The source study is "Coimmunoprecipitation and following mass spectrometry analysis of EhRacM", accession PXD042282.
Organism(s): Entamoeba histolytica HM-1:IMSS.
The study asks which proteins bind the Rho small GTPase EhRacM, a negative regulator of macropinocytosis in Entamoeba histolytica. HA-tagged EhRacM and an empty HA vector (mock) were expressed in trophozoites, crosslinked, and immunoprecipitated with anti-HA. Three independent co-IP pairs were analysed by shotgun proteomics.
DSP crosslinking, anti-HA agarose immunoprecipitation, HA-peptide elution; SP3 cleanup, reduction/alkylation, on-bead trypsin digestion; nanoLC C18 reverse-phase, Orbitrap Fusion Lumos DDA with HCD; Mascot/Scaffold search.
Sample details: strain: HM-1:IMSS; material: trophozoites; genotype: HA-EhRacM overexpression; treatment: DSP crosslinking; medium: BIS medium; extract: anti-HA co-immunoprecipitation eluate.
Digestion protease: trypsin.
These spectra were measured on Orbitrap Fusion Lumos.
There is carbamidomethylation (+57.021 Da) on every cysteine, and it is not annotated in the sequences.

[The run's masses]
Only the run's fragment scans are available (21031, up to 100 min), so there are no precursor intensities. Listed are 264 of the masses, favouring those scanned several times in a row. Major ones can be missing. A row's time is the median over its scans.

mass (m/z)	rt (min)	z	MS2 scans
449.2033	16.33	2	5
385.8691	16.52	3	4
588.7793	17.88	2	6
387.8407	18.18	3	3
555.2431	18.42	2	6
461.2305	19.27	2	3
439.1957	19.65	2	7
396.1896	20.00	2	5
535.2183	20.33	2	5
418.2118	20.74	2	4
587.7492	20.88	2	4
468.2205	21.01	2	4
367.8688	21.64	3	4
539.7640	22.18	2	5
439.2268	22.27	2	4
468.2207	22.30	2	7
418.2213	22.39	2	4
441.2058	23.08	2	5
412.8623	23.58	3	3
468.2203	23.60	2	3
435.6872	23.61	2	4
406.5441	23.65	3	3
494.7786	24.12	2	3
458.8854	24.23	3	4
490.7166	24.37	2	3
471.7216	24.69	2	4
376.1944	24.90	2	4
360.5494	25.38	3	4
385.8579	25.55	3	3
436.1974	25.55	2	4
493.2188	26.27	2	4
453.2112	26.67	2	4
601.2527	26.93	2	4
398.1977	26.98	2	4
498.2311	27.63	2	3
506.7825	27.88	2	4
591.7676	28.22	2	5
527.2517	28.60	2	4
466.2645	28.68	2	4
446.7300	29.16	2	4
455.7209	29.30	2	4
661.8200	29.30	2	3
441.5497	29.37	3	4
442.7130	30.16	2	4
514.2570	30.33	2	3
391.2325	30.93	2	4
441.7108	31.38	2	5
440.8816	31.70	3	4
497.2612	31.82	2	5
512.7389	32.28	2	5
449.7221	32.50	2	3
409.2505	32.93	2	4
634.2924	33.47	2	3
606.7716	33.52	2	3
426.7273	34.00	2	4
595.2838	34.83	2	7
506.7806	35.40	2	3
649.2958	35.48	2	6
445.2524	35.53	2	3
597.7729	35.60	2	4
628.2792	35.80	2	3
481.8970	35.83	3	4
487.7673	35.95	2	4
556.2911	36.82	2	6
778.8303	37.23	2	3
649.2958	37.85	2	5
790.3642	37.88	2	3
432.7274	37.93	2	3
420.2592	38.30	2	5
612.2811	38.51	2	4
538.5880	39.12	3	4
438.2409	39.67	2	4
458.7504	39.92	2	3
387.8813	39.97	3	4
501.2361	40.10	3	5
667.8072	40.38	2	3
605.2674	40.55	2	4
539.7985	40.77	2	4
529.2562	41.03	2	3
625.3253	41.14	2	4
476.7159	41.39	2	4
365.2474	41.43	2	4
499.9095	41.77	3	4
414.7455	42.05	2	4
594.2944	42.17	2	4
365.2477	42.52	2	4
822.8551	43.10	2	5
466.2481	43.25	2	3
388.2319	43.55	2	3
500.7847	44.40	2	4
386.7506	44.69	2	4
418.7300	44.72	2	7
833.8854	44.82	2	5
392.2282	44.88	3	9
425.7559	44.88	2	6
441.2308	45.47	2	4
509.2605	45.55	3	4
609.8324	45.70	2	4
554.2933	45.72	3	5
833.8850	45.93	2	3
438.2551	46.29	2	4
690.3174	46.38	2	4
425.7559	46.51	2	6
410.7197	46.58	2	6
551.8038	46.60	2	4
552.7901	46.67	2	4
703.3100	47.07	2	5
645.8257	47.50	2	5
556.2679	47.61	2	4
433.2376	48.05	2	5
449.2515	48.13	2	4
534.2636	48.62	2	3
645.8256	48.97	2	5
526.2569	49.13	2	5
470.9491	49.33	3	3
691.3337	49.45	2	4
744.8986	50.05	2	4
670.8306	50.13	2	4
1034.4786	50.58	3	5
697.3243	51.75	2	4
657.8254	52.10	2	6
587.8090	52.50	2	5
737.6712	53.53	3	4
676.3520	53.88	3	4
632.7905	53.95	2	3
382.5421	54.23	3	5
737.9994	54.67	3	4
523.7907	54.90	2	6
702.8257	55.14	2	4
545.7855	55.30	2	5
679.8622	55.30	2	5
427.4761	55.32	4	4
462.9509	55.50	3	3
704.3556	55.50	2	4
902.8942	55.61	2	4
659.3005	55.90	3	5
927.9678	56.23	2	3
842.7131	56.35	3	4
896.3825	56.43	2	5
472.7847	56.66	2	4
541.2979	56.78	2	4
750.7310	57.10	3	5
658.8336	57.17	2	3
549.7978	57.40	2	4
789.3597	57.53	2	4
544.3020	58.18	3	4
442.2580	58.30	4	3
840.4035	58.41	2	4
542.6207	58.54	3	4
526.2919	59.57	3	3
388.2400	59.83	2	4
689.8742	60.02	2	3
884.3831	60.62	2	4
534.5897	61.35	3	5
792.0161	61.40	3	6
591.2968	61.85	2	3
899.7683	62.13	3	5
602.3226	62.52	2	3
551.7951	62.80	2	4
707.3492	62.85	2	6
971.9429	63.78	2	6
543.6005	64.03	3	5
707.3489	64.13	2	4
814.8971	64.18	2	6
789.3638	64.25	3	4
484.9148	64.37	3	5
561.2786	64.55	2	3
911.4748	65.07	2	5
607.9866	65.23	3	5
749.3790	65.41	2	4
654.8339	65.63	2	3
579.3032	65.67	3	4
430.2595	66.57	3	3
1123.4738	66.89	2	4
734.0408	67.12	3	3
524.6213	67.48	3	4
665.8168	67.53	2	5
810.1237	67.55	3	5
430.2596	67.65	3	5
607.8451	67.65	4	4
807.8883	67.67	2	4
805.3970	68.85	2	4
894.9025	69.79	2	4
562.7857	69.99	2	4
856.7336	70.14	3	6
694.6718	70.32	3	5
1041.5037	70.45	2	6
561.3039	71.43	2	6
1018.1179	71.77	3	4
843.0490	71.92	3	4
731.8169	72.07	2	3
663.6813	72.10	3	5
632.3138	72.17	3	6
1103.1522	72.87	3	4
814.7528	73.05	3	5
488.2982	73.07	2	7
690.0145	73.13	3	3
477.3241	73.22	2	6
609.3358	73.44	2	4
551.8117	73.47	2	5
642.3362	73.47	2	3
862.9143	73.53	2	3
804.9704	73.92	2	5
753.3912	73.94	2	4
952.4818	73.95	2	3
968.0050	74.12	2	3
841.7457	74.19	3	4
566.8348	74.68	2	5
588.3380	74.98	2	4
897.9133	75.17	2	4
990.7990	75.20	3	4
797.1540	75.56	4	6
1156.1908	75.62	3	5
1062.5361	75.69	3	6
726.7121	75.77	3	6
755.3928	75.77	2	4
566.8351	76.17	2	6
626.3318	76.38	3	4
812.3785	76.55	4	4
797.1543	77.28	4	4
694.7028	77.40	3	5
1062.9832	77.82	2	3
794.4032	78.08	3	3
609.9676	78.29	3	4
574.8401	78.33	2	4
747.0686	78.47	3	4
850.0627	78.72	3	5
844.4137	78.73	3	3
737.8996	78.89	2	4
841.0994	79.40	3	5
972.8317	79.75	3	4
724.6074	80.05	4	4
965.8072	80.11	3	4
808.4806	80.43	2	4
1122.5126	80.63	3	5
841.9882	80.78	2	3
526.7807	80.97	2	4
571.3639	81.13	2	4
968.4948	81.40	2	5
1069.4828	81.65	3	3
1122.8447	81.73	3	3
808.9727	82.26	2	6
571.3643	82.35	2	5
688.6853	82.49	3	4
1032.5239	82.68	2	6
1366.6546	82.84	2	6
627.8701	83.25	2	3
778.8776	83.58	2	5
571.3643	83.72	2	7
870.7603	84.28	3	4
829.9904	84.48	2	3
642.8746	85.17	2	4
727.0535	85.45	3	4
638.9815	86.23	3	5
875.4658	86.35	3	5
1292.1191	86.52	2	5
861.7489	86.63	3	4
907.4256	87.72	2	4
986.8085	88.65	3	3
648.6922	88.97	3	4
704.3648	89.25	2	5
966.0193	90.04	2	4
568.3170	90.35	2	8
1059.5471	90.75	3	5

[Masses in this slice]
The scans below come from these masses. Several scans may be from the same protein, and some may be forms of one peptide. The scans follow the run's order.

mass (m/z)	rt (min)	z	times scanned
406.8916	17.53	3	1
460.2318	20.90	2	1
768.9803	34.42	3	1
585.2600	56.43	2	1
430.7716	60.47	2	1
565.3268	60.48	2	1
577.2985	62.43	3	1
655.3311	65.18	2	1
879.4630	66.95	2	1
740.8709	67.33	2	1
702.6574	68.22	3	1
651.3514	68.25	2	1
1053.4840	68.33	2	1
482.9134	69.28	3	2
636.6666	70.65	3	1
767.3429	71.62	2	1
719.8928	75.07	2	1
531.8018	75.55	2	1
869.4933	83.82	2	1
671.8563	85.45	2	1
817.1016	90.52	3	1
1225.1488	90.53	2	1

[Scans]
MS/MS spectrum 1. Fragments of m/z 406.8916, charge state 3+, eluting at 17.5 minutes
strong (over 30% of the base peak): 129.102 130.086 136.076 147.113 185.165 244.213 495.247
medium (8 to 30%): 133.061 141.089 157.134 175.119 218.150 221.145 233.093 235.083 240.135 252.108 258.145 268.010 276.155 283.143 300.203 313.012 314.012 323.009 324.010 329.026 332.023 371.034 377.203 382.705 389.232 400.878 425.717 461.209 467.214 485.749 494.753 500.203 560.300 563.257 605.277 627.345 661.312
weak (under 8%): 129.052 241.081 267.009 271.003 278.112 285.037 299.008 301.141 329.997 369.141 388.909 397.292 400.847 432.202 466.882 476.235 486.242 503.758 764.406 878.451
Possible peptides:
1. VIQNHHLTEK | 99%
Labelled peaks: 147.11 is y1 +K; 276.16 is y2 +E; 377.20 is y3 +T; 627.35 is y5 +HL; 764.41 is y6 +H; 382.71 is y6++; 878.45 is y7 +N; 503.76 is y8++ +Q; 560.30 is y9++ +I; 129.10 is y1-H2O; 130.09 is y1-NH3; 258.15 is y2-H2O; 494.75 is y8-H2O++; 495.25 is y8-NH3++; 185.17 is a2

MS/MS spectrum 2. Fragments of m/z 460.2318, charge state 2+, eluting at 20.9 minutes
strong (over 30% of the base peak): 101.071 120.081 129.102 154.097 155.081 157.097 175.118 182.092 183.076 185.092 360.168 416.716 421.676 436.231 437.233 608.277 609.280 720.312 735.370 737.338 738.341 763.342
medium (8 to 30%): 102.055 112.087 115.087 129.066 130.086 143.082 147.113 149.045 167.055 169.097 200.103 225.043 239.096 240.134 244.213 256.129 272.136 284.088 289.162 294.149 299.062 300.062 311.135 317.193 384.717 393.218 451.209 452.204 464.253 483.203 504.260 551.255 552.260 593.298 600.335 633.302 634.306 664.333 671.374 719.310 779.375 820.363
Possible peptides:
1. SPAAEAVM[Oxidation]K | 99%
Labelled peaks: 147.11 is y1 +K; 294.15 is y2 +M[Oxidation]; 393.22 is y3 +V; 464.25 is y4 +A; 593.30 is y5 +E; 664.33 is y6 +A; 735.37 is y7 +A; 416.72 is y8++ +P; 185.09 is b2 +SP; 256.13 is b3 +A; 129.10 is y1-H2O; 130.09 is y1-NH3; 600.34 is y6-CH4SO; 671.37 is y7-CH4SO; 384.72 is y8-CH4SO++; 157.10 is a2; 102.06 is immonium E

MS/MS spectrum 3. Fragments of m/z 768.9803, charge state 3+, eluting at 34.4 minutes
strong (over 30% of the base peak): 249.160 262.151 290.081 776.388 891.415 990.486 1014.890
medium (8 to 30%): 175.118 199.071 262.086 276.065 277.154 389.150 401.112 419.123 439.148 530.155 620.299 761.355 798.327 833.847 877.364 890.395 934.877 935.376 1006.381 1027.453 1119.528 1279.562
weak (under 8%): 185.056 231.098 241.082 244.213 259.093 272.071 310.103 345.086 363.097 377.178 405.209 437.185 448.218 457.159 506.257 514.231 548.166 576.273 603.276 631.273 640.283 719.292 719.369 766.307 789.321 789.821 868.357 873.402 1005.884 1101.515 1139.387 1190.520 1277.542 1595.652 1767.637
Possible peptides:
1. YICDSAGTCSYHEGQQADSR | 99%
Labelled peaks: 175.12 is y1 +R; 262.15 is y2 +S; 377.18 is y3 +D; 448.22 is y4 +A; 576.27 is y5 +Q; 761.36 is y7 +GQ; 890.40 is y8 +E; 1027.45 is y9 +H; 514.23 is y9++; 1190.52 is y10 +Y; 1277.54 is y11 +S; 719.29 is y12++ +C; 1595.65 is y14 +GT; 798.33 is y14++; 833.85 is y15++ +A; 877.36 is y16++ +S; 934.88 is y17++ +D; 1014.89 is y18++ +C; 277.15 is b2 +YI; 437.19 is b3 +C; 868.36 is b8; 789.32 is y14-H2O++; 789.82 is y14-NH3++; 1005.88 is y18-H2O++; 1006.38 is y18-NH3++; 249.16 is a2; 262.09 is internal TC; 276.07 is internal CD; 345.09 is internal CDS-H2O; 363.10 is internal CDS; 389.15 is internal ICD; 935.38 is y17++ isotope

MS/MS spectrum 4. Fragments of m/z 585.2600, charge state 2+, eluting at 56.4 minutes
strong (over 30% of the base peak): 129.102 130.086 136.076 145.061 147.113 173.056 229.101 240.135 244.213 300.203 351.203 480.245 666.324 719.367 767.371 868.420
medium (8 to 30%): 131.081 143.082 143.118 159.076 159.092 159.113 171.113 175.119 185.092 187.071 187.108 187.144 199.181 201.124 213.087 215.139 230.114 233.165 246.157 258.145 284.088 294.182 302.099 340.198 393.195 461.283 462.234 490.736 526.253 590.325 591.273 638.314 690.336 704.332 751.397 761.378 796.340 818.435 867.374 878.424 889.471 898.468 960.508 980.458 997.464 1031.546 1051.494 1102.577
Possible peptides:
1. DGETTWEGFK | 99%
Labelled peaks: 147.11 is y1 +K; 294.18 is y2 +F; 351.20 is y3 +G; 480.25 is y4 +E; 666.32 is y5 +W; 767.37 is y6 +T; 868.42 is y7 +T; 997.46 is y8 +E; 173.06 is b2 +DG; 302.10 is b3 +E; 129.10 is y1-H2O; 130.09 is y1-NH3; 462.23 is y4-H2O; 284.09 is b3-H2O; 145.06 is a2; 159.09 is immonium W

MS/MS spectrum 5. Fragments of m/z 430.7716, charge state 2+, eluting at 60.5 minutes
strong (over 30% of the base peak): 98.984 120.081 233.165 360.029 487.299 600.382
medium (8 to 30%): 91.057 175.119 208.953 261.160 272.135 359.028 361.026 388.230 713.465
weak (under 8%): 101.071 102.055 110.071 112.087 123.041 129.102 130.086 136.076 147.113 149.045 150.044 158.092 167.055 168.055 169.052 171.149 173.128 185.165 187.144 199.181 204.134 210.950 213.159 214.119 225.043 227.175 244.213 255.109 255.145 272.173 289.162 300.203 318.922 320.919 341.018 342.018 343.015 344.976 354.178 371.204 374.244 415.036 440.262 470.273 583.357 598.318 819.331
Possible peptides:
1. FLLVVNR | 99%
Labelled peaks: 175.12 is y1 +R; 289.16 is y2 +N; 388.23 is y3 +V; 487.30 is y4 +V; 600.38 is y5 +L; 713.47 is y6 +L; 261.16 is b2 +FL; 374.24 is b3 +L; 158.09 is y1-NH3; 272.14 is y2-NH3; 371.20 is y3-NH3; 470.27 is y4-NH3; 583.36 is y5-NH3; 233.17 is a2; 185.17 is internal LV-CO; 199.18 is internal LL-CO; 213.16 is internal LV; 214.12 is internal VN; 227.18 is internal LL; 112.09 is immonium R-NH3; 120.08 is immonium F

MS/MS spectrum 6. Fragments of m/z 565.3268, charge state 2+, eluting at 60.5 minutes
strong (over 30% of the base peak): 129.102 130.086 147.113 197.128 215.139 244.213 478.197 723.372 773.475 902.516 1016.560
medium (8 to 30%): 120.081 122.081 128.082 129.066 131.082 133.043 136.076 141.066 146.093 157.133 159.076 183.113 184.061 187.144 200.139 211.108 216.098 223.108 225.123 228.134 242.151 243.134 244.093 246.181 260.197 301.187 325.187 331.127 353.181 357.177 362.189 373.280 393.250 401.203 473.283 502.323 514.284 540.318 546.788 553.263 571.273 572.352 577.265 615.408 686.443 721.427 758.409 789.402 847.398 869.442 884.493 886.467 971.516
Possible peptides:
1. INESAIELIK | 99%
Labelled peaks: 147.11 is y1 +K; 260.20 is y2 +I; 373.28 is y3 +L; 502.32 is y4 +E; 615.41 is y5 +I; 686.44 is y6 +A; 773.48 is y7 +S; 902.52 is y8 +E; 1016.56 is y9 +N; 228.13 is b2 +IN; 357.18 is b3 +E; 129.10 is y1-H2O; 130.09 is y1-NH3; 211.11 is b2-NH3; 200.14 is a2; 331.13 is internal NES; 401.20 is internal ESAI

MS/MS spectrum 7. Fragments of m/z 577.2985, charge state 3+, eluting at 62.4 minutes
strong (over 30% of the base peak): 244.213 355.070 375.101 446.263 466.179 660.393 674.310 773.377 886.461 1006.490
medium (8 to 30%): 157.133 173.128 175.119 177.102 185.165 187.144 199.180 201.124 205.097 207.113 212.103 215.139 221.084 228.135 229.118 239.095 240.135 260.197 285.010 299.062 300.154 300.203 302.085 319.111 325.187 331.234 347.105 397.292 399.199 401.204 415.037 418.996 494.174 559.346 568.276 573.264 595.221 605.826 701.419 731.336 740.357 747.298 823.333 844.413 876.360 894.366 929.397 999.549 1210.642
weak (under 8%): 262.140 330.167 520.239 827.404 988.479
Possible peptides:
1. FGSIDPNLLVTSSHDK | 99%
Labelled peaks: 262.14 is y2 +DK; 399.20 is y3 +H; 573.26 is y5 +SS; 674.31 is y6 +T; 773.38 is y7 +V; 886.46 is y8 +L; 999.55 is y9 +L; 1210.64 is y11 +PN; 605.83 is y11++; 205.10 is b2 +FG; 520.24 is b5 +SID; 731.34 is b7 +PN; 844.41 is b8 +L; 177.10 is a2; 325.19 is internal PNL

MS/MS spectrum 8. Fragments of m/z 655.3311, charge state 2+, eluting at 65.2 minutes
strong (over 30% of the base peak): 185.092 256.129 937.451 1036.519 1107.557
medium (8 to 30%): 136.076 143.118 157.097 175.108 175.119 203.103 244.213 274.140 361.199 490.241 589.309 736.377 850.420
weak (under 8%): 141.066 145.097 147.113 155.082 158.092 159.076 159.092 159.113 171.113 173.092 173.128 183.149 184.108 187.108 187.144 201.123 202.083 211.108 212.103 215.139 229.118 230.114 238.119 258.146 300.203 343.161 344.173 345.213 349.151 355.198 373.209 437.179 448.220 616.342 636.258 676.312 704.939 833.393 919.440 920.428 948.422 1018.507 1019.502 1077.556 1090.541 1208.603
Possible peptides:
1. TTAVSNFVEWR | 99%
Labelled peaks: 175.12 is y1 +R; 361.20 is y2 +W; 490.24 is y3 +E; 589.31 is y4 +V; 736.38 is y5 +F; 850.42 is y6 +N; 937.45 is y7 +S; 1036.52 is y8 +V; 1107.56 is y9 +A; 1208.60 is y10 +T; 203.10 is b2 +TT; 274.14 is b3 +A; 373.21 is b4 +V; 158.09 is y1-NH3; 344.17 is y2-NH3; 833.39 is y6-NH3; 919.44 is y7-H2O; 920.43 is y7-NH3; 1018.51 is y8-H2O; 1019.50 is y8-NH3; 185.09 is b2-H2O; 256.13 is b3-H2O; 355.20 is b4-H2O; 175.11 is a2; 345.21 is a4; 143.12 is internal AV-CO; 145.10 is internal TA-CO; 155.08 is internal TA-H2O; 159.11 is internal VS-CO; 171.11 is internal AV; 173.09 is internal TA; 187.11 is internal VS; 201.12 is internal VE-CO; 202.08 is internal SN; 211.11 is internal VE-H2O; 229.12 is internal VE; 258.15 is internal AVS; 349.15 is internal SNF; 448.22 is internal VSNF; 159.09 is immonium W

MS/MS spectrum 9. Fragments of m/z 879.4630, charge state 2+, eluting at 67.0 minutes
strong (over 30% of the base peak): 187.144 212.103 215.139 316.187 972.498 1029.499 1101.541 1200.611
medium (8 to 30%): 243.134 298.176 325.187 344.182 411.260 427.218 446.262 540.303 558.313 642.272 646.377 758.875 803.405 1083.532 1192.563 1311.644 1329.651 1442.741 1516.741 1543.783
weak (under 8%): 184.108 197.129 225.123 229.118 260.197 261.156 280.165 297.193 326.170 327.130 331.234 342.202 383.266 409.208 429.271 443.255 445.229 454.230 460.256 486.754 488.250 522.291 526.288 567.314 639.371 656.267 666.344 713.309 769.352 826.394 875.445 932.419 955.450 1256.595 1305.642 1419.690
Possible peptides:
1. TITLEVEPNDSIDAIK | 99%
Labelled peaks: 260.20 is y2 +IK; 331.23 is y3 +A; 446.26 is y4 +D; 646.38 is y6 +SI; 875.45 is y8 +ND; 972.50 is y9 +P; 486.75 is y9++; 1101.54 is y10 +E; 1200.61 is y11 +V; 1329.65 is y12 +E; 1442.74 is y13 +L; 1543.78 is y14 +T; 215.14 is b2 +TI; 316.19 is b3 +T; 429.27 is b4 +L; 558.31 is b5 +E; 1083.53 is y10-H2O; 1311.64 is y12-H2O; 197.13 is b2-H2O; 298.18 is b3-H2O; 411.26 is b4-H2O; 540.30 is b5-H2O; 639.37 is b6-H2O; 187.14 is a2; 184.11 is internal PN-CO; 212.10 is internal PN; 225.12 is internal LE-H2O; 229.12 is internal EV; 243.13 is internal LE; 326.17 is internal VEP; 327.13 is internal PND; 342.20 is internal LEV; 344.18 is internal TLE; 642.27 is internal PNDSID

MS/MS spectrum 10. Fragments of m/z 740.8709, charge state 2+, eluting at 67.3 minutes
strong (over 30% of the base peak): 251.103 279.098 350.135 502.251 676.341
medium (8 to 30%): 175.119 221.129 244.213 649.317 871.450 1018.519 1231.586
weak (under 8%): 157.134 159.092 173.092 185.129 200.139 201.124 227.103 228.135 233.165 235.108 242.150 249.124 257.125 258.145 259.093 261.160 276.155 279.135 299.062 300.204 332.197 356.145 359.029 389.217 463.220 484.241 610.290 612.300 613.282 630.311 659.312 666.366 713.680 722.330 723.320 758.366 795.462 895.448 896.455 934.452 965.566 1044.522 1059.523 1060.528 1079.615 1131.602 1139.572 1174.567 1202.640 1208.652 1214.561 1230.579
Possible peptides:
1. DYALFLQQPEEK | 99%
Labelled peaks: 276.16 is y2 +EK; 502.25 is y4 +PE; 630.31 is y5 +Q; 758.37 is y6 +Q; 871.45 is y7 +L; 1018.52 is y8 +F; 1131.60 is y9 +L; 1202.64 is y10 +A; 279.10 is b2 +DY; 350.14 is b3 +A; 463.22 is b4 +L; 610.29 is b5 +F; 258.15 is y2-H2O; 484.24 is y4-H2O; 612.30 is y5-H2O; 613.28 is y5-NH3; 1059.52 is b9-NH3; 251.10 is a2; 157.13 is internal AL-CO; 185.13 is internal AL; 227.10 is internal PE; 233.17 is internal LF-CO; 235.11 is internal YA; 242.15 is internal LQ; 257.13 is internal QQ; 259.09 is internal EE; 261.16 is internal LF; 332.20 is internal ALF; 356.15 is internal PEE; 389.22 is internal FLQ; 1060.53 is b9-NH3 isotope

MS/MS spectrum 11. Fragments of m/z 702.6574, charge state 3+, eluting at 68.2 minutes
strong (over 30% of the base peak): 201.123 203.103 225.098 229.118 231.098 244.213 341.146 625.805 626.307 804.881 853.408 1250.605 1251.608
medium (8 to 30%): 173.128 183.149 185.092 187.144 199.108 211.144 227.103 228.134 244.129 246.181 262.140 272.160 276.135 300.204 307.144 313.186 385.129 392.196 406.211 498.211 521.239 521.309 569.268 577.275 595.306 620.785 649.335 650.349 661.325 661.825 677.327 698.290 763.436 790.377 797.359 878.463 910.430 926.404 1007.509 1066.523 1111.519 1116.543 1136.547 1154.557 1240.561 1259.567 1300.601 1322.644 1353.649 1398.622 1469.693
Possible peptides:
1. TEVDKM[Oxidation]SYEEDLEQFVK | 99%
Labelled peaks: 246.18 is y2 +VK; 521.31 is y4 +QF; 650.35 is y5 +E; 763.44 is y6 +L; 878.46 is y7 +D; 1007.51 is y8 +E; 1136.55 is y9 +E; 231.10 is b2 +TE; 203.10 is a2

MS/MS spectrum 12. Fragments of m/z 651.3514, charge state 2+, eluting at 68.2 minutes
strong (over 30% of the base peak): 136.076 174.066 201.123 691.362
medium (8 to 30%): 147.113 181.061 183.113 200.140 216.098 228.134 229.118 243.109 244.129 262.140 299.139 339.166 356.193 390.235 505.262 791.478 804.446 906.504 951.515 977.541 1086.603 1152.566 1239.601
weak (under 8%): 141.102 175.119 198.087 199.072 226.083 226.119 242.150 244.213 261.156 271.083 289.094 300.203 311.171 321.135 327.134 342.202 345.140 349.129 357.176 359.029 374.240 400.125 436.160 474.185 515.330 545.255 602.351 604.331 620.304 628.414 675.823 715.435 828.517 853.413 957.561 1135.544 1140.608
Possible peptides:
1. SQEEIIDILNK | 99%
Labelled peaks: 147.11 is y1 +K; 261.16 is y2 +N; 374.24 is y3 +L; 602.35 is y5 +DI; 715.44 is y6 +I; 828.52 is y7 +I; 957.56 is y8 +E; 1086.60 is y9 +E; 216.10 is b2 +SQ; 345.14 is b3 +E; 474.19 is b4 +E; 244.13 is y2-NH3; 198.09 is b2-H2O; 199.07 is b2-NH3; 327.13 is b3-H2O
Looks chimeric with: YYADYLILNR [z=2] - 175.12 is y1; 515.33 is y4; 628.41 is y5; 791.48 is y6; 906.50 is y7; 977.54 is y8; 1140.61 is y9

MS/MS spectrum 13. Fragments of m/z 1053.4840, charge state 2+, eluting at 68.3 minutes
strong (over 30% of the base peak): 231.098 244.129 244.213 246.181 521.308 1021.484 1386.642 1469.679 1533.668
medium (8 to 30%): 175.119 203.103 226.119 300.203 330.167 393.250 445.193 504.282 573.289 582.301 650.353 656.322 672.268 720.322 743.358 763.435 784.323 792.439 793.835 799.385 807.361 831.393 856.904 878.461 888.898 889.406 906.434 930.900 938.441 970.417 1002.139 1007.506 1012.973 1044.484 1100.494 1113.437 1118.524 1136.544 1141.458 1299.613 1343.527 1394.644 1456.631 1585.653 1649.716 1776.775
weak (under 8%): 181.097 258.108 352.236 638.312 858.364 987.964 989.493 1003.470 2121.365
The same neutral mass as scan 11, at another charge and at about the same time. Recurring here: scan 11's b2, y2, y4, y5, y6, y7, y8 and y9.
Possible peptides:
1. TEVDKM[Oxidation]SYEEDLEQFVK | 99%
Labelled peaks: 246.18 is y2 +VK; 393.25 is y3 +F; 521.31 is y4 +Q; 650.35 is y5 +E; 763.44 is y6 +L; 878.46 is y7 +D; 1007.51 is y8 +E; 1136.54 is y9 +E; 1299.61 is y10 +Y; 1386.64 is y11 +S; 1533.67 is y12 +M[Oxidation]; 831.39 is y13++ +K; 888.90 is y14++ +D; 938.44 is y15++ +V; 231.10 is b2 +TE; 330.17 is b3 +V; 445.19 is b4 +D; 573.29 is b5 +K; 720.32 is b6 +M[Oxidation]; 807.36 is b7 +S; 970.42 is b8 +Y; 1343.53 is b11 +EED; 672.27 is b11++; 1456.63 is b12 +L; 1585.65 is b13 +E; 930.90 is b15++ +QF; 504.28 is y4-NH3; 989.49 is y8-H2O; 1118.52 is y9-H2O; 1469.68 is y12-CH4SO; 856.90 is y14-CH4SO++; 906.43 is y15-CH4SO++; 656.32 is b6-CH4SO; 743.36 is b7-CH4SO; 784.32 is b13-H2O++; 1649.72 is b14-CH4SO; 203.10 is a2; 1021.48 is precursor-CH4SO++; 1044.48 is precursor-H2O++; 244.13 is internal DK; 258.11 is internal EQ; 889.41 is y14++ isotope

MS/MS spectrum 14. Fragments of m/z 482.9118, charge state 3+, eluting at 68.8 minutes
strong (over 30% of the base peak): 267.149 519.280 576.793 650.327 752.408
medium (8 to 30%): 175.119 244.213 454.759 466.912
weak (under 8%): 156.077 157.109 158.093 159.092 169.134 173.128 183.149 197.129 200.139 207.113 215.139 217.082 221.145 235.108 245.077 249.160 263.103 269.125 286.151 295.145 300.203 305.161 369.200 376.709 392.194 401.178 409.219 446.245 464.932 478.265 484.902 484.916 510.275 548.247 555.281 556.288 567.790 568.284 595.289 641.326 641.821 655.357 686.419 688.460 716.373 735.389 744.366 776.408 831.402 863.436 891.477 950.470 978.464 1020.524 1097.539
Possible peptides:
1. FFDERPVFSFR | 99%
Labelled peaks: 175.12 is y1 +R; 409.22 is y3 +SF; 556.29 is y4 +F; 655.36 is y5 +V; 752.41 is y6 +P; 376.71 is y6++; 454.76 is y7++ +R; 519.28 is y8++ +E; 576.79 is y9++ +D; 650.33 is y10++ +F; 295.15 is b2 +FF; 157.11 is y1-H2O; 158.09 is y1-NH3; 305.16 is y2-NH3; 392.19 is y3-NH3; 735.39 is y6-NH3; 891.48 is y7-NH3; 446.25 is y7-NH3++; 1020.52 is y8-NH3; 510.28 is y8-H2O++; 567.79 is y9-H2O++; 568.28 is y9-NH3++; 641.33 is y10-H2O++; 267.15 is a2; 169.13 is internal PV-CO; 197.13 is internal PV; 207.11 is internal FS-CO; 217.08 is internal DE-CO; 235.11 is internal FS; 245.08 is internal DE; 263.10 is internal FD; 286.15 is internal ER; 401.18 is internal DER; 548.25 is internal FDER

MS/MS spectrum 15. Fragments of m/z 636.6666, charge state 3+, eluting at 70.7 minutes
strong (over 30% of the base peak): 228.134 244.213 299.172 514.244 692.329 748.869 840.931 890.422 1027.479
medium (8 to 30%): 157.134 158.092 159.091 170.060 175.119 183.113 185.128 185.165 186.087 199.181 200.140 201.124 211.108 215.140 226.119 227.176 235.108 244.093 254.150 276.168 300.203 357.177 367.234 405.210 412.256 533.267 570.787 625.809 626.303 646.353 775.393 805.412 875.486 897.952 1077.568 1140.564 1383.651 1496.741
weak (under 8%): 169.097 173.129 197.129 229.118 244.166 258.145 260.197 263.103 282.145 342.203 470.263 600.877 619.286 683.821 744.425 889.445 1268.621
Possible peptides:
1. INALLDQIHDEIQETR | 99%
Labelled peaks: 175.12 is y1 +R; 276.17 is y2 +T; 405.21 is y3 +E; 533.27 is y4 +Q; 646.35 is y5 +I; 775.39 is y6 +E; 890.42 is y7 +D; 1027.48 is y8 +H; 514.24 is y8++; 1140.56 is y9 +I; 570.79 is y9++; 1268.62 is y10 +Q; 1383.65 is y11 +D; 692.33 is y11++; 1496.74 is y12 +L; 748.87 is y12++; 805.41 is y13++ +L; 840.93 is y14++ +A; 897.95 is y15++ +N; 228.13 is b2 +IN; 299.17 is b3 +A; 412.26 is b4 +L; 158.09 is y1-NH3; 625.81 is y10-H2O++; 626.30 is y10-NH3++; 683.82 is y11-NH3++; 889.45 is y15-NH3++; 211.11 is b2-NH3; 282.15 is b3-NH3; 200.14 is a2; 157.13 is internal AL-CO; 185.13 is internal AL; 186.09 is internal NA; 199.18 is internal LL-CO; 201.12 is internal LD-CO; 227.18 is internal LL; 229.12 is internal LD; 244.09 is internal DQ; 342.20 is internal LLD; 357.18 is internal LDQ; 470.26 is internal LLDQ

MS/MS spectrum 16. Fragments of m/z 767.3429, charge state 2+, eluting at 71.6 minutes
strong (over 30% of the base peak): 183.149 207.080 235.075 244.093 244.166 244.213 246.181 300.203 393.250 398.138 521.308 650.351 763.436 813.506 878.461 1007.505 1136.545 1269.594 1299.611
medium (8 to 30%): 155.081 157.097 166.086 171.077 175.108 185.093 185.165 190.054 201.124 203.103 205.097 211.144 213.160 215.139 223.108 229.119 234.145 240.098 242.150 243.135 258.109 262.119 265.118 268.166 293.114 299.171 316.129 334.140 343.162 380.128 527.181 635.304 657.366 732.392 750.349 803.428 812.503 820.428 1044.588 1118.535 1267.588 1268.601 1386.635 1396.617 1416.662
Against scan 11, this peptide measures about 572.28 Da lighter. Shared peaks include that scan's y2, y4, y5, y6, y7, y8 and y9.
Possible peptides:
1. M[Oxidation]SYEEDLEQFVK | 99%
Labelled peaks: 246.18 is y2 +VK; 393.25 is y3 +F; 521.31 is y4 +Q; 650.35 is y5 +E; 763.44 is y6 +L; 878.46 is y7 +D; 1007.51 is y8 +E; 1136.55 is y9 +E; 1299.61 is y10 +Y; 1386.64 is y11 +S; 235.08 is b2 +M[Oxidation]S; 398.14 is b3 +Y; 527.18 is b4 +E; 1118.54 is y9-H2O; 171.08 is b2-CH4SO; 334.14 is b3-CH4SO; 380.13 is b3-H2O; 207.08 is a2; 201.12 is internal DL-CO; 215.14 is internal LE-CO; 229.12 is internal DL; 240.10 is internal EQ-H2O; 243.14 is internal LE; 258.11 is internal EQ; 265.12 is internal YE-CO; 293.11 is internal YE

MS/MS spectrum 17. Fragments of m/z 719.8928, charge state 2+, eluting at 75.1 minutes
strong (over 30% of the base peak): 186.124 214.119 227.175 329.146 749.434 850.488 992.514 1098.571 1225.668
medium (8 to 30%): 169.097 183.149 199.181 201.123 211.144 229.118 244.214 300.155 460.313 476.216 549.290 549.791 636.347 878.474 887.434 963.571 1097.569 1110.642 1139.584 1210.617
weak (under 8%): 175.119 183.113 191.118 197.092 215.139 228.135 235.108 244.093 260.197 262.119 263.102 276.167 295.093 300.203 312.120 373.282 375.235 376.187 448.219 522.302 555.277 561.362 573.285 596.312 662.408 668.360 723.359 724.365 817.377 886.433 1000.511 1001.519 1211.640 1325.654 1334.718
Possible peptides:
1. NVDFITSTTSLLK | 99%
Labelled peaks: 260.20 is y2 +LK; 373.28 is y3 +L; 460.31 is y4 +S; 561.36 is y5 +T; 662.41 is y6 +T; 749.43 is y7 +S; 850.49 is y8 +T; 963.57 is y9 +I; 1110.64 is y10 +F; 1225.67 is y11 +D; 214.12 is b2 +NV; 329.15 is b3 +D; 476.22 is b4 +F; 197.09 is b2-NH3; 312.12 is b3-NH3; 186.12 is a2; 448.22 is a4; 183.11 is internal SL-H2O; 199.18 is internal LL-CO; 201.12 is internal SL; 215.14 is internal IT; 227.18 is internal LL; 235.11 is internal DF-CO; 263.10 is internal DF; 376.19 is internal DFI
Looks chimeric with: LDAFNELNFVTR [z=2] - 175.12 is y1; 229.12 is b2; 276.17 is y2; 300.16 is b3; 375.24 is y3; 522.30 is y4; 636.35 is y5; 878.47 is y7; 992.51 is y8; 1139.58 is y9; 1210.62 is y10; 1325.65 is y11

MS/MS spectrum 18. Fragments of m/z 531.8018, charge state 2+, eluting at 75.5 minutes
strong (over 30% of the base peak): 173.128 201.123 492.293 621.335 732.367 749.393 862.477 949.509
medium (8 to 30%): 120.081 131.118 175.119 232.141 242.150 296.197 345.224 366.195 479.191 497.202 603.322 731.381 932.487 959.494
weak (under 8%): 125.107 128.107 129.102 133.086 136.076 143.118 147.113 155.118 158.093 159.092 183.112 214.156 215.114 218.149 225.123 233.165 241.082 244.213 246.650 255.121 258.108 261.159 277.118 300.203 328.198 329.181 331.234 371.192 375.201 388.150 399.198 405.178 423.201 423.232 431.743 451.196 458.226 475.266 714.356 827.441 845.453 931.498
Possible peptides:
1. LSLQEFLGR | 99%
Labelled peaks: 175.12 is y1 +R; 232.14 is y2 +G; 345.22 is y3 +L; 492.29 is y4 +F; 246.65 is y4++; 621.34 is y5 +E; 749.39 is y6 +Q; 375.20 is y6++; 862.48 is y7 +L; 431.74 is y7++; 949.51 is y8 +S; 201.12 is b2 +LS; 158.09 is y1-NH3; 215.11 is y2-NH3; 328.20 is y3-NH3; 603.32 is y5-H2O; 731.38 is y6-H2O; 732.37 is y6-NH3; 366.20 is y6-H2O++; 845.45 is y7-NH3; 423.23 is y7-NH3++; 931.50 is y8-H2O; 932.49 is y8-NH3; 183.11 is b2-H2O; 296.20 is b3-H2O; 173.13 is a2; 214.16 is internal LQ-CO; 233.17 is internal FL-CO; 242.15 is internal LQ; 258.11 is internal QE; 261.16 is internal FL; 277.12 is internal EF; 329.18 is internal SLQ; 371.19 is internal LQE; 405.18 is internal QEF; 458.23 is internal SLQE; 120.08 is immonium F

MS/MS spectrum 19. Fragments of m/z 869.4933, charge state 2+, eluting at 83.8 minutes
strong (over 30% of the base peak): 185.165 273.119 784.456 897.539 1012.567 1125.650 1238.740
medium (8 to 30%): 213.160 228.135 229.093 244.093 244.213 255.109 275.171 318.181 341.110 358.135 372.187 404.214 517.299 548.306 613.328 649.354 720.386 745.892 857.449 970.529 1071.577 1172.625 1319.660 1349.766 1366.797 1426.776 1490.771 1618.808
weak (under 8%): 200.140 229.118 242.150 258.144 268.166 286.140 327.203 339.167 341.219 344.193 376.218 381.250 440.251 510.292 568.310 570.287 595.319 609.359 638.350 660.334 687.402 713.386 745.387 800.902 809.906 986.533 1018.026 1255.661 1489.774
Possible peptides:
1. GSQVQLLDLPGIIEGAK | 99%
Labelled peaks: 275.17 is y3 +GAK; 404.21 is y4 +E; 517.30 is y5 +I; 687.40 is y7 +GI; 784.46 is y8 +P; 897.54 is y9 +L; 1012.57 is y10 +D; 1125.65 is y11 +L; 1238.74 is y12 +L; 1366.80 is y13 +Q; 273.12 is b3 +GSQ; 372.19 is b4 +V; 613.33 is b6 +QL; 200.14 is y2-H2O; 258.14 is y3-NH3; 1349.77 is y13-NH3; 255.11 is b3-H2O; 595.32 is b6-H2O; 344.19 is a4; 228.14 is internal QV; 229.12 is internal LD; 242.15 is internal QL; 268.17 is internal LPG; 341.22 is internal VQL; 381.25 is internal LPGI; 510.29 is internal PGIIE
Looks chimeric with: VINNEFGIVEGLM[Oxidation]TTIHATTATQK [z=3] - 213.16 is b2; 327.20 is b3; 376.22 is y3; 548.31 is y5; 570.29 is b5; 649.35 is y6; 720.39 is y7; 857.45 is y8; 970.53 is y9; 986.53 is b9; 1071.58 is y10; 1172.63 is y11; 1319.66 is y12; 1489.77 is y14; 1618.81 is y15

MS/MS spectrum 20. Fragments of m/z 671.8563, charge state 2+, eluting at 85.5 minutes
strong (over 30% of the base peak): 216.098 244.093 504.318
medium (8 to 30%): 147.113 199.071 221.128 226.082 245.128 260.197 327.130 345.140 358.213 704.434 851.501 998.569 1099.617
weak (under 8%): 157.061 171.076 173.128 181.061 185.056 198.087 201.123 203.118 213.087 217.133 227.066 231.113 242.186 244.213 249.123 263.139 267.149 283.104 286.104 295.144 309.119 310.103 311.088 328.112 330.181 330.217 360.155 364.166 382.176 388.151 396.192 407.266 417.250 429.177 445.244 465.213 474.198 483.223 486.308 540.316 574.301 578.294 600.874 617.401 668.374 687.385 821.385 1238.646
Possible peptides:
1. NETFFSIPFIK | 99%
Labelled peaks: 147.11 is y1 +K; 260.20 is y2 +I; 407.27 is y3 +F; 504.32 is y4 +P; 617.40 is y5 +I; 704.43 is y6 +S; 851.50 is y7 +F; 998.57 is y8 +F; 1099.62 is y9 +T; 244.09 is b2 +NE; 345.14 is b3 +T; 242.19 is y2-H2O; 486.31 is y4-H2O; 417.25 is y7-H2O++; 226.08 is b2-H2O; 227.07 is b2-NH3; 327.13 is b3-H2O; 328.11 is b3-NH3; 474.20 is b4-H2O; 821.39 is b7-H2O; 216.10 is a2; 173.13 is internal SI-CO; 201.12 is internal SI; 217.13 is internal PF-CO; 221.13 is internal TF-CO; 231.11 is internal TF-H2O; 245.13 is internal PF; 249.12 is internal TF; 267.15 is internal FF-CO; 295.14 is internal FF; 358.21 is internal IPF; 364.17 is internal FFS-H2O; 382.18 is internal FFS; 396.19 is internal TFF; 445.24 is internal FSIP; 483.22 is internal TFFS

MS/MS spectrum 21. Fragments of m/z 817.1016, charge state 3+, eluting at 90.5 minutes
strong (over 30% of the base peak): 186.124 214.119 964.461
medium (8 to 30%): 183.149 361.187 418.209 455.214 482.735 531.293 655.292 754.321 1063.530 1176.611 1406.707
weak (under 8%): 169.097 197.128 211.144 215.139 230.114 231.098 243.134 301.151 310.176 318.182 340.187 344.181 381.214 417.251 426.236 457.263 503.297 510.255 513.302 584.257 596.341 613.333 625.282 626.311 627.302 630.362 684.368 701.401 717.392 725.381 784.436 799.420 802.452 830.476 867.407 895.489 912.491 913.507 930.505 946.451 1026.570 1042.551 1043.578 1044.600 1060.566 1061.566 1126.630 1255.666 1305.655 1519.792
Possible peptides:
1. NVFGIVATQLTEIVPIEDEAYK | 99%
Labelled peaks: 310.18 is y2 +YK; 381.21 is y3 +A; 510.26 is y4 +E; 625.28 is y5 +D; 754.32 is y6 +E; 867.41 is y7 +I; 964.46 is y8 +P; 482.74 is y8++; 1063.53 is y9 +V; 1176.61 is y10 +I; 1305.66 is y11 +E; 1406.71 is y12 +T; 1519.79 is y13 +L; 214.12 is b2 +NV; 361.19 is b3 +F; 418.21 is b4 +G; 531.29 is b5 +I; 630.36 is b6 +V; 701.40 is b7 +A; 802.45 is b8 +T; 930.51 is b9 +Q; 946.45 is y8-H2O; 613.33 is b6-NH3; 684.37 is b7-NH3; 784.44 is b8-H2O; 912.49 is b9-H2O; 1026.57 is b10-NH3; 1126.63 is b11-H2O; 1255.67 is b12-H2O; 186.12 is a2; 503.30 is a5; 183.15 is internal PI-CO; 197.13 is internal VP; 211.14 is internal PI; 215.14 is internal LT; 230.11 is internal TQ; 231.10 is internal TE; 243.13 is internal EI; 301.15 is internal ATQ; 318.18 is internal FGI; 340.19 is internal PIE; 344.18 is internal LTE; 417.25 is internal VFGI; 455.21 is internal PIED; 457.26 is internal LTEI; 584.26 is internal PIEDE; 655.29 is internal PIEDEA

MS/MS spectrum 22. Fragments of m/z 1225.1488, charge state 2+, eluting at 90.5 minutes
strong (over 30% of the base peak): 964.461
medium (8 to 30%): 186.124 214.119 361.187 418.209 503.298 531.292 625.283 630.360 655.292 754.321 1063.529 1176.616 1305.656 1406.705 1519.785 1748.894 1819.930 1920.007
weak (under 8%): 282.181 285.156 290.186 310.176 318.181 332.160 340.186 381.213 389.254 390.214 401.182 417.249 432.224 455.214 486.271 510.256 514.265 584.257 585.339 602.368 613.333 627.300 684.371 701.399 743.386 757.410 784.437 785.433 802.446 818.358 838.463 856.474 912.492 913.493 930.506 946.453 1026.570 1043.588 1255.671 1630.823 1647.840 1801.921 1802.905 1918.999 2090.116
Same neutral mass as scan 21, in a different charge state and at about the same time. The peaks in common include scan 21's y5, y6, y8, y9, y10, y11, y12 and y13.
Possible peptides:
1. NVFGIVATQLTEIVPIEDEAYK | 99%
Labelled peaks: 310.18 is y2 +YK; 381.21 is y3 +A; 510.26 is y4 +E; 625.28 is y5 +D; 754.32 is y6 +E; 964.46 is y8 +PI; 1063.53 is y9 +V; 1176.62 is y10 +I; 1305.66 is y11 +E; 1406.71 is y12 +T; 1519.79 is y13 +L; 1647.84 is y14 +Q; 1748.89 is y15 +T; 1819.93 is y16 +A; 1919.00 is y17 +V; 214.12 is b2 +NV; 361.19 is b3 +F; 418.21 is b4 +G; 531.29 is b5 +I; 630.36 is b6 +V; 701.40 is b7 +A; 802.45 is b8 +T; 930.51 is b9 +Q; 1043.59 is b10 +L; 946.45 is y8-H2O; 1630.82 is y14-NH3; 1801.92 is y16-H2O; 1802.91 is y16-NH3; 401.18 is b4-NH3; 514.27 is b5-NH3; 613.33 is b6-NH3; 684.37 is b7-NH3; 784.44 is b8-H2O; 912.49 is b9-H2O; 1026.57 is b10-NH3; 1255.67 is b12-H2O; 186.12 is a2; 390.21 is a4; 503.30 is a5; 602.37 is a6; 318.18 is internal FGI; 340.19 is internal PIE; 417.25 is internal VFGI; 455.21 is internal PIED; 584.26 is internal PIEDE; 655.29 is internal PIEDEA; 913.49 is b9-H2O isotope; 1920.01 is y17 isotope

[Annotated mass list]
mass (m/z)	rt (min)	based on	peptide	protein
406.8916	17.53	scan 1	VIQNHHLTEK	acid phosphatase (C4LVM2)
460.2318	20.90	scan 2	SPAAEAVM[Oxidation]K	acid phosphatase (C4LVM2)
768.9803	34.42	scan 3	YICDSAGTCSYHEGQQADSR	acid phosphatase (C4LVM2)
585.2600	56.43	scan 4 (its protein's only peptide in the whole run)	DGETTWEGFK	Membrane-bound O-acyltransferase (MBOAT ) family protein (C4M373) (rests on one peptide)
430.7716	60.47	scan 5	FLLVVNR	AP complex subunit sigma (A0A8U0WPL9)
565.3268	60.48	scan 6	INESAIELIK	F-BAR domain-containing protein (B1N368)
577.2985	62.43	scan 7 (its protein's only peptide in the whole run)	FGSIDPNLLVTSSHDK	Leucine-rich repeat and WD repeat-containing protein 1 (C4LWH2) (rests on one peptide)
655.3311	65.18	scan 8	TTAVSNFVEWR	AP complex subunit sigma (A0A8U0WPL9)
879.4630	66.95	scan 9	TITLEVEPNDSIDAIK	Ubiquitin, putative (C4LY85)
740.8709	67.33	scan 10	DYALFLQQPEEK	Uncharacterized protein (C4M9R2)
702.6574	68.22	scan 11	TEVDKM[Oxidation]SYEEDLEQFVK	F-BAR domain-containing protein (B1N368)
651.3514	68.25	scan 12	SQEEIIDILNK	Uncharacterized protein (C4M3P0)
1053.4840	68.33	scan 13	TEVDKM[Oxidation]SYEEDLEQFVK	F-BAR domain-containing protein (B1N368)
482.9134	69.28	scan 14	FFDERPVFSFR	Uncharacterized protein (C4M3P0)
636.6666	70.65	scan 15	INALLDQIHDEIQETR	Uncharacterized protein (C4M3P0)
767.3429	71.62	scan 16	M[Oxidation]SYEEDLEQFVK	F-BAR domain-containing protein (B1N368)
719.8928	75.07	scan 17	NVDFITSTTSLLK	Uncharacterized protein (C4M9R2)
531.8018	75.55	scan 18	LSLQEFLGR	Uncharacterized protein (C4M9R2)
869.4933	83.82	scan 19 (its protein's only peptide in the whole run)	GSQVQLLDLPGIIEGAK	GTP-binding protein, putative (C4M5F3) (rests on one peptide)
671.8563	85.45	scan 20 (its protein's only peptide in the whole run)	NETFFSIPFIK	Uncharacterized protein (C4MAS3) (rests on one peptide)
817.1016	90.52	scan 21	NVFGIVATQLTEIVPIEDEAYK	F-BAR domain-containing protein (B1N368)
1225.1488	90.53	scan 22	NVFGIVATQLTEIVPIEDEAYK	F-BAR domain-containing protein (B1N368)

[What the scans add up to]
- Scans 1, 2 and 3: 3 peptides of acid phosphatase (EHI_103800, C4LVM2). These scans cover residues 14-22 and 24-53 of its 157 residues.
- Scans 5 and 8: 2 peptides of AP complex subunit sigma (EHI_178740, A0A8U0WPL9). These scans cover residues 4-10 and 43-53 of its 149 residues.
- Scans 6, 11, 13, 16, 21 and 22: 4 peptides of F-BAR domain-containing protein (EHI_065490, B1N368). These scans cover residues 216-225, 233-254 and 258-274 of its 378 residues.
- Scans 10, 17 and 18: 3 peptides of Uncharacterized protein (EHI_196400, C4M9R2). These scans cover residues 67-78, 156-164 and 300-312 of its 597 residues.
- Scans 12, 14 and 15: 3 peptides of Uncharacterized protein (EHI_140680, C4M3P0). These scans cover residues 294-304, 479-489 and 605-620 of its 650 residues.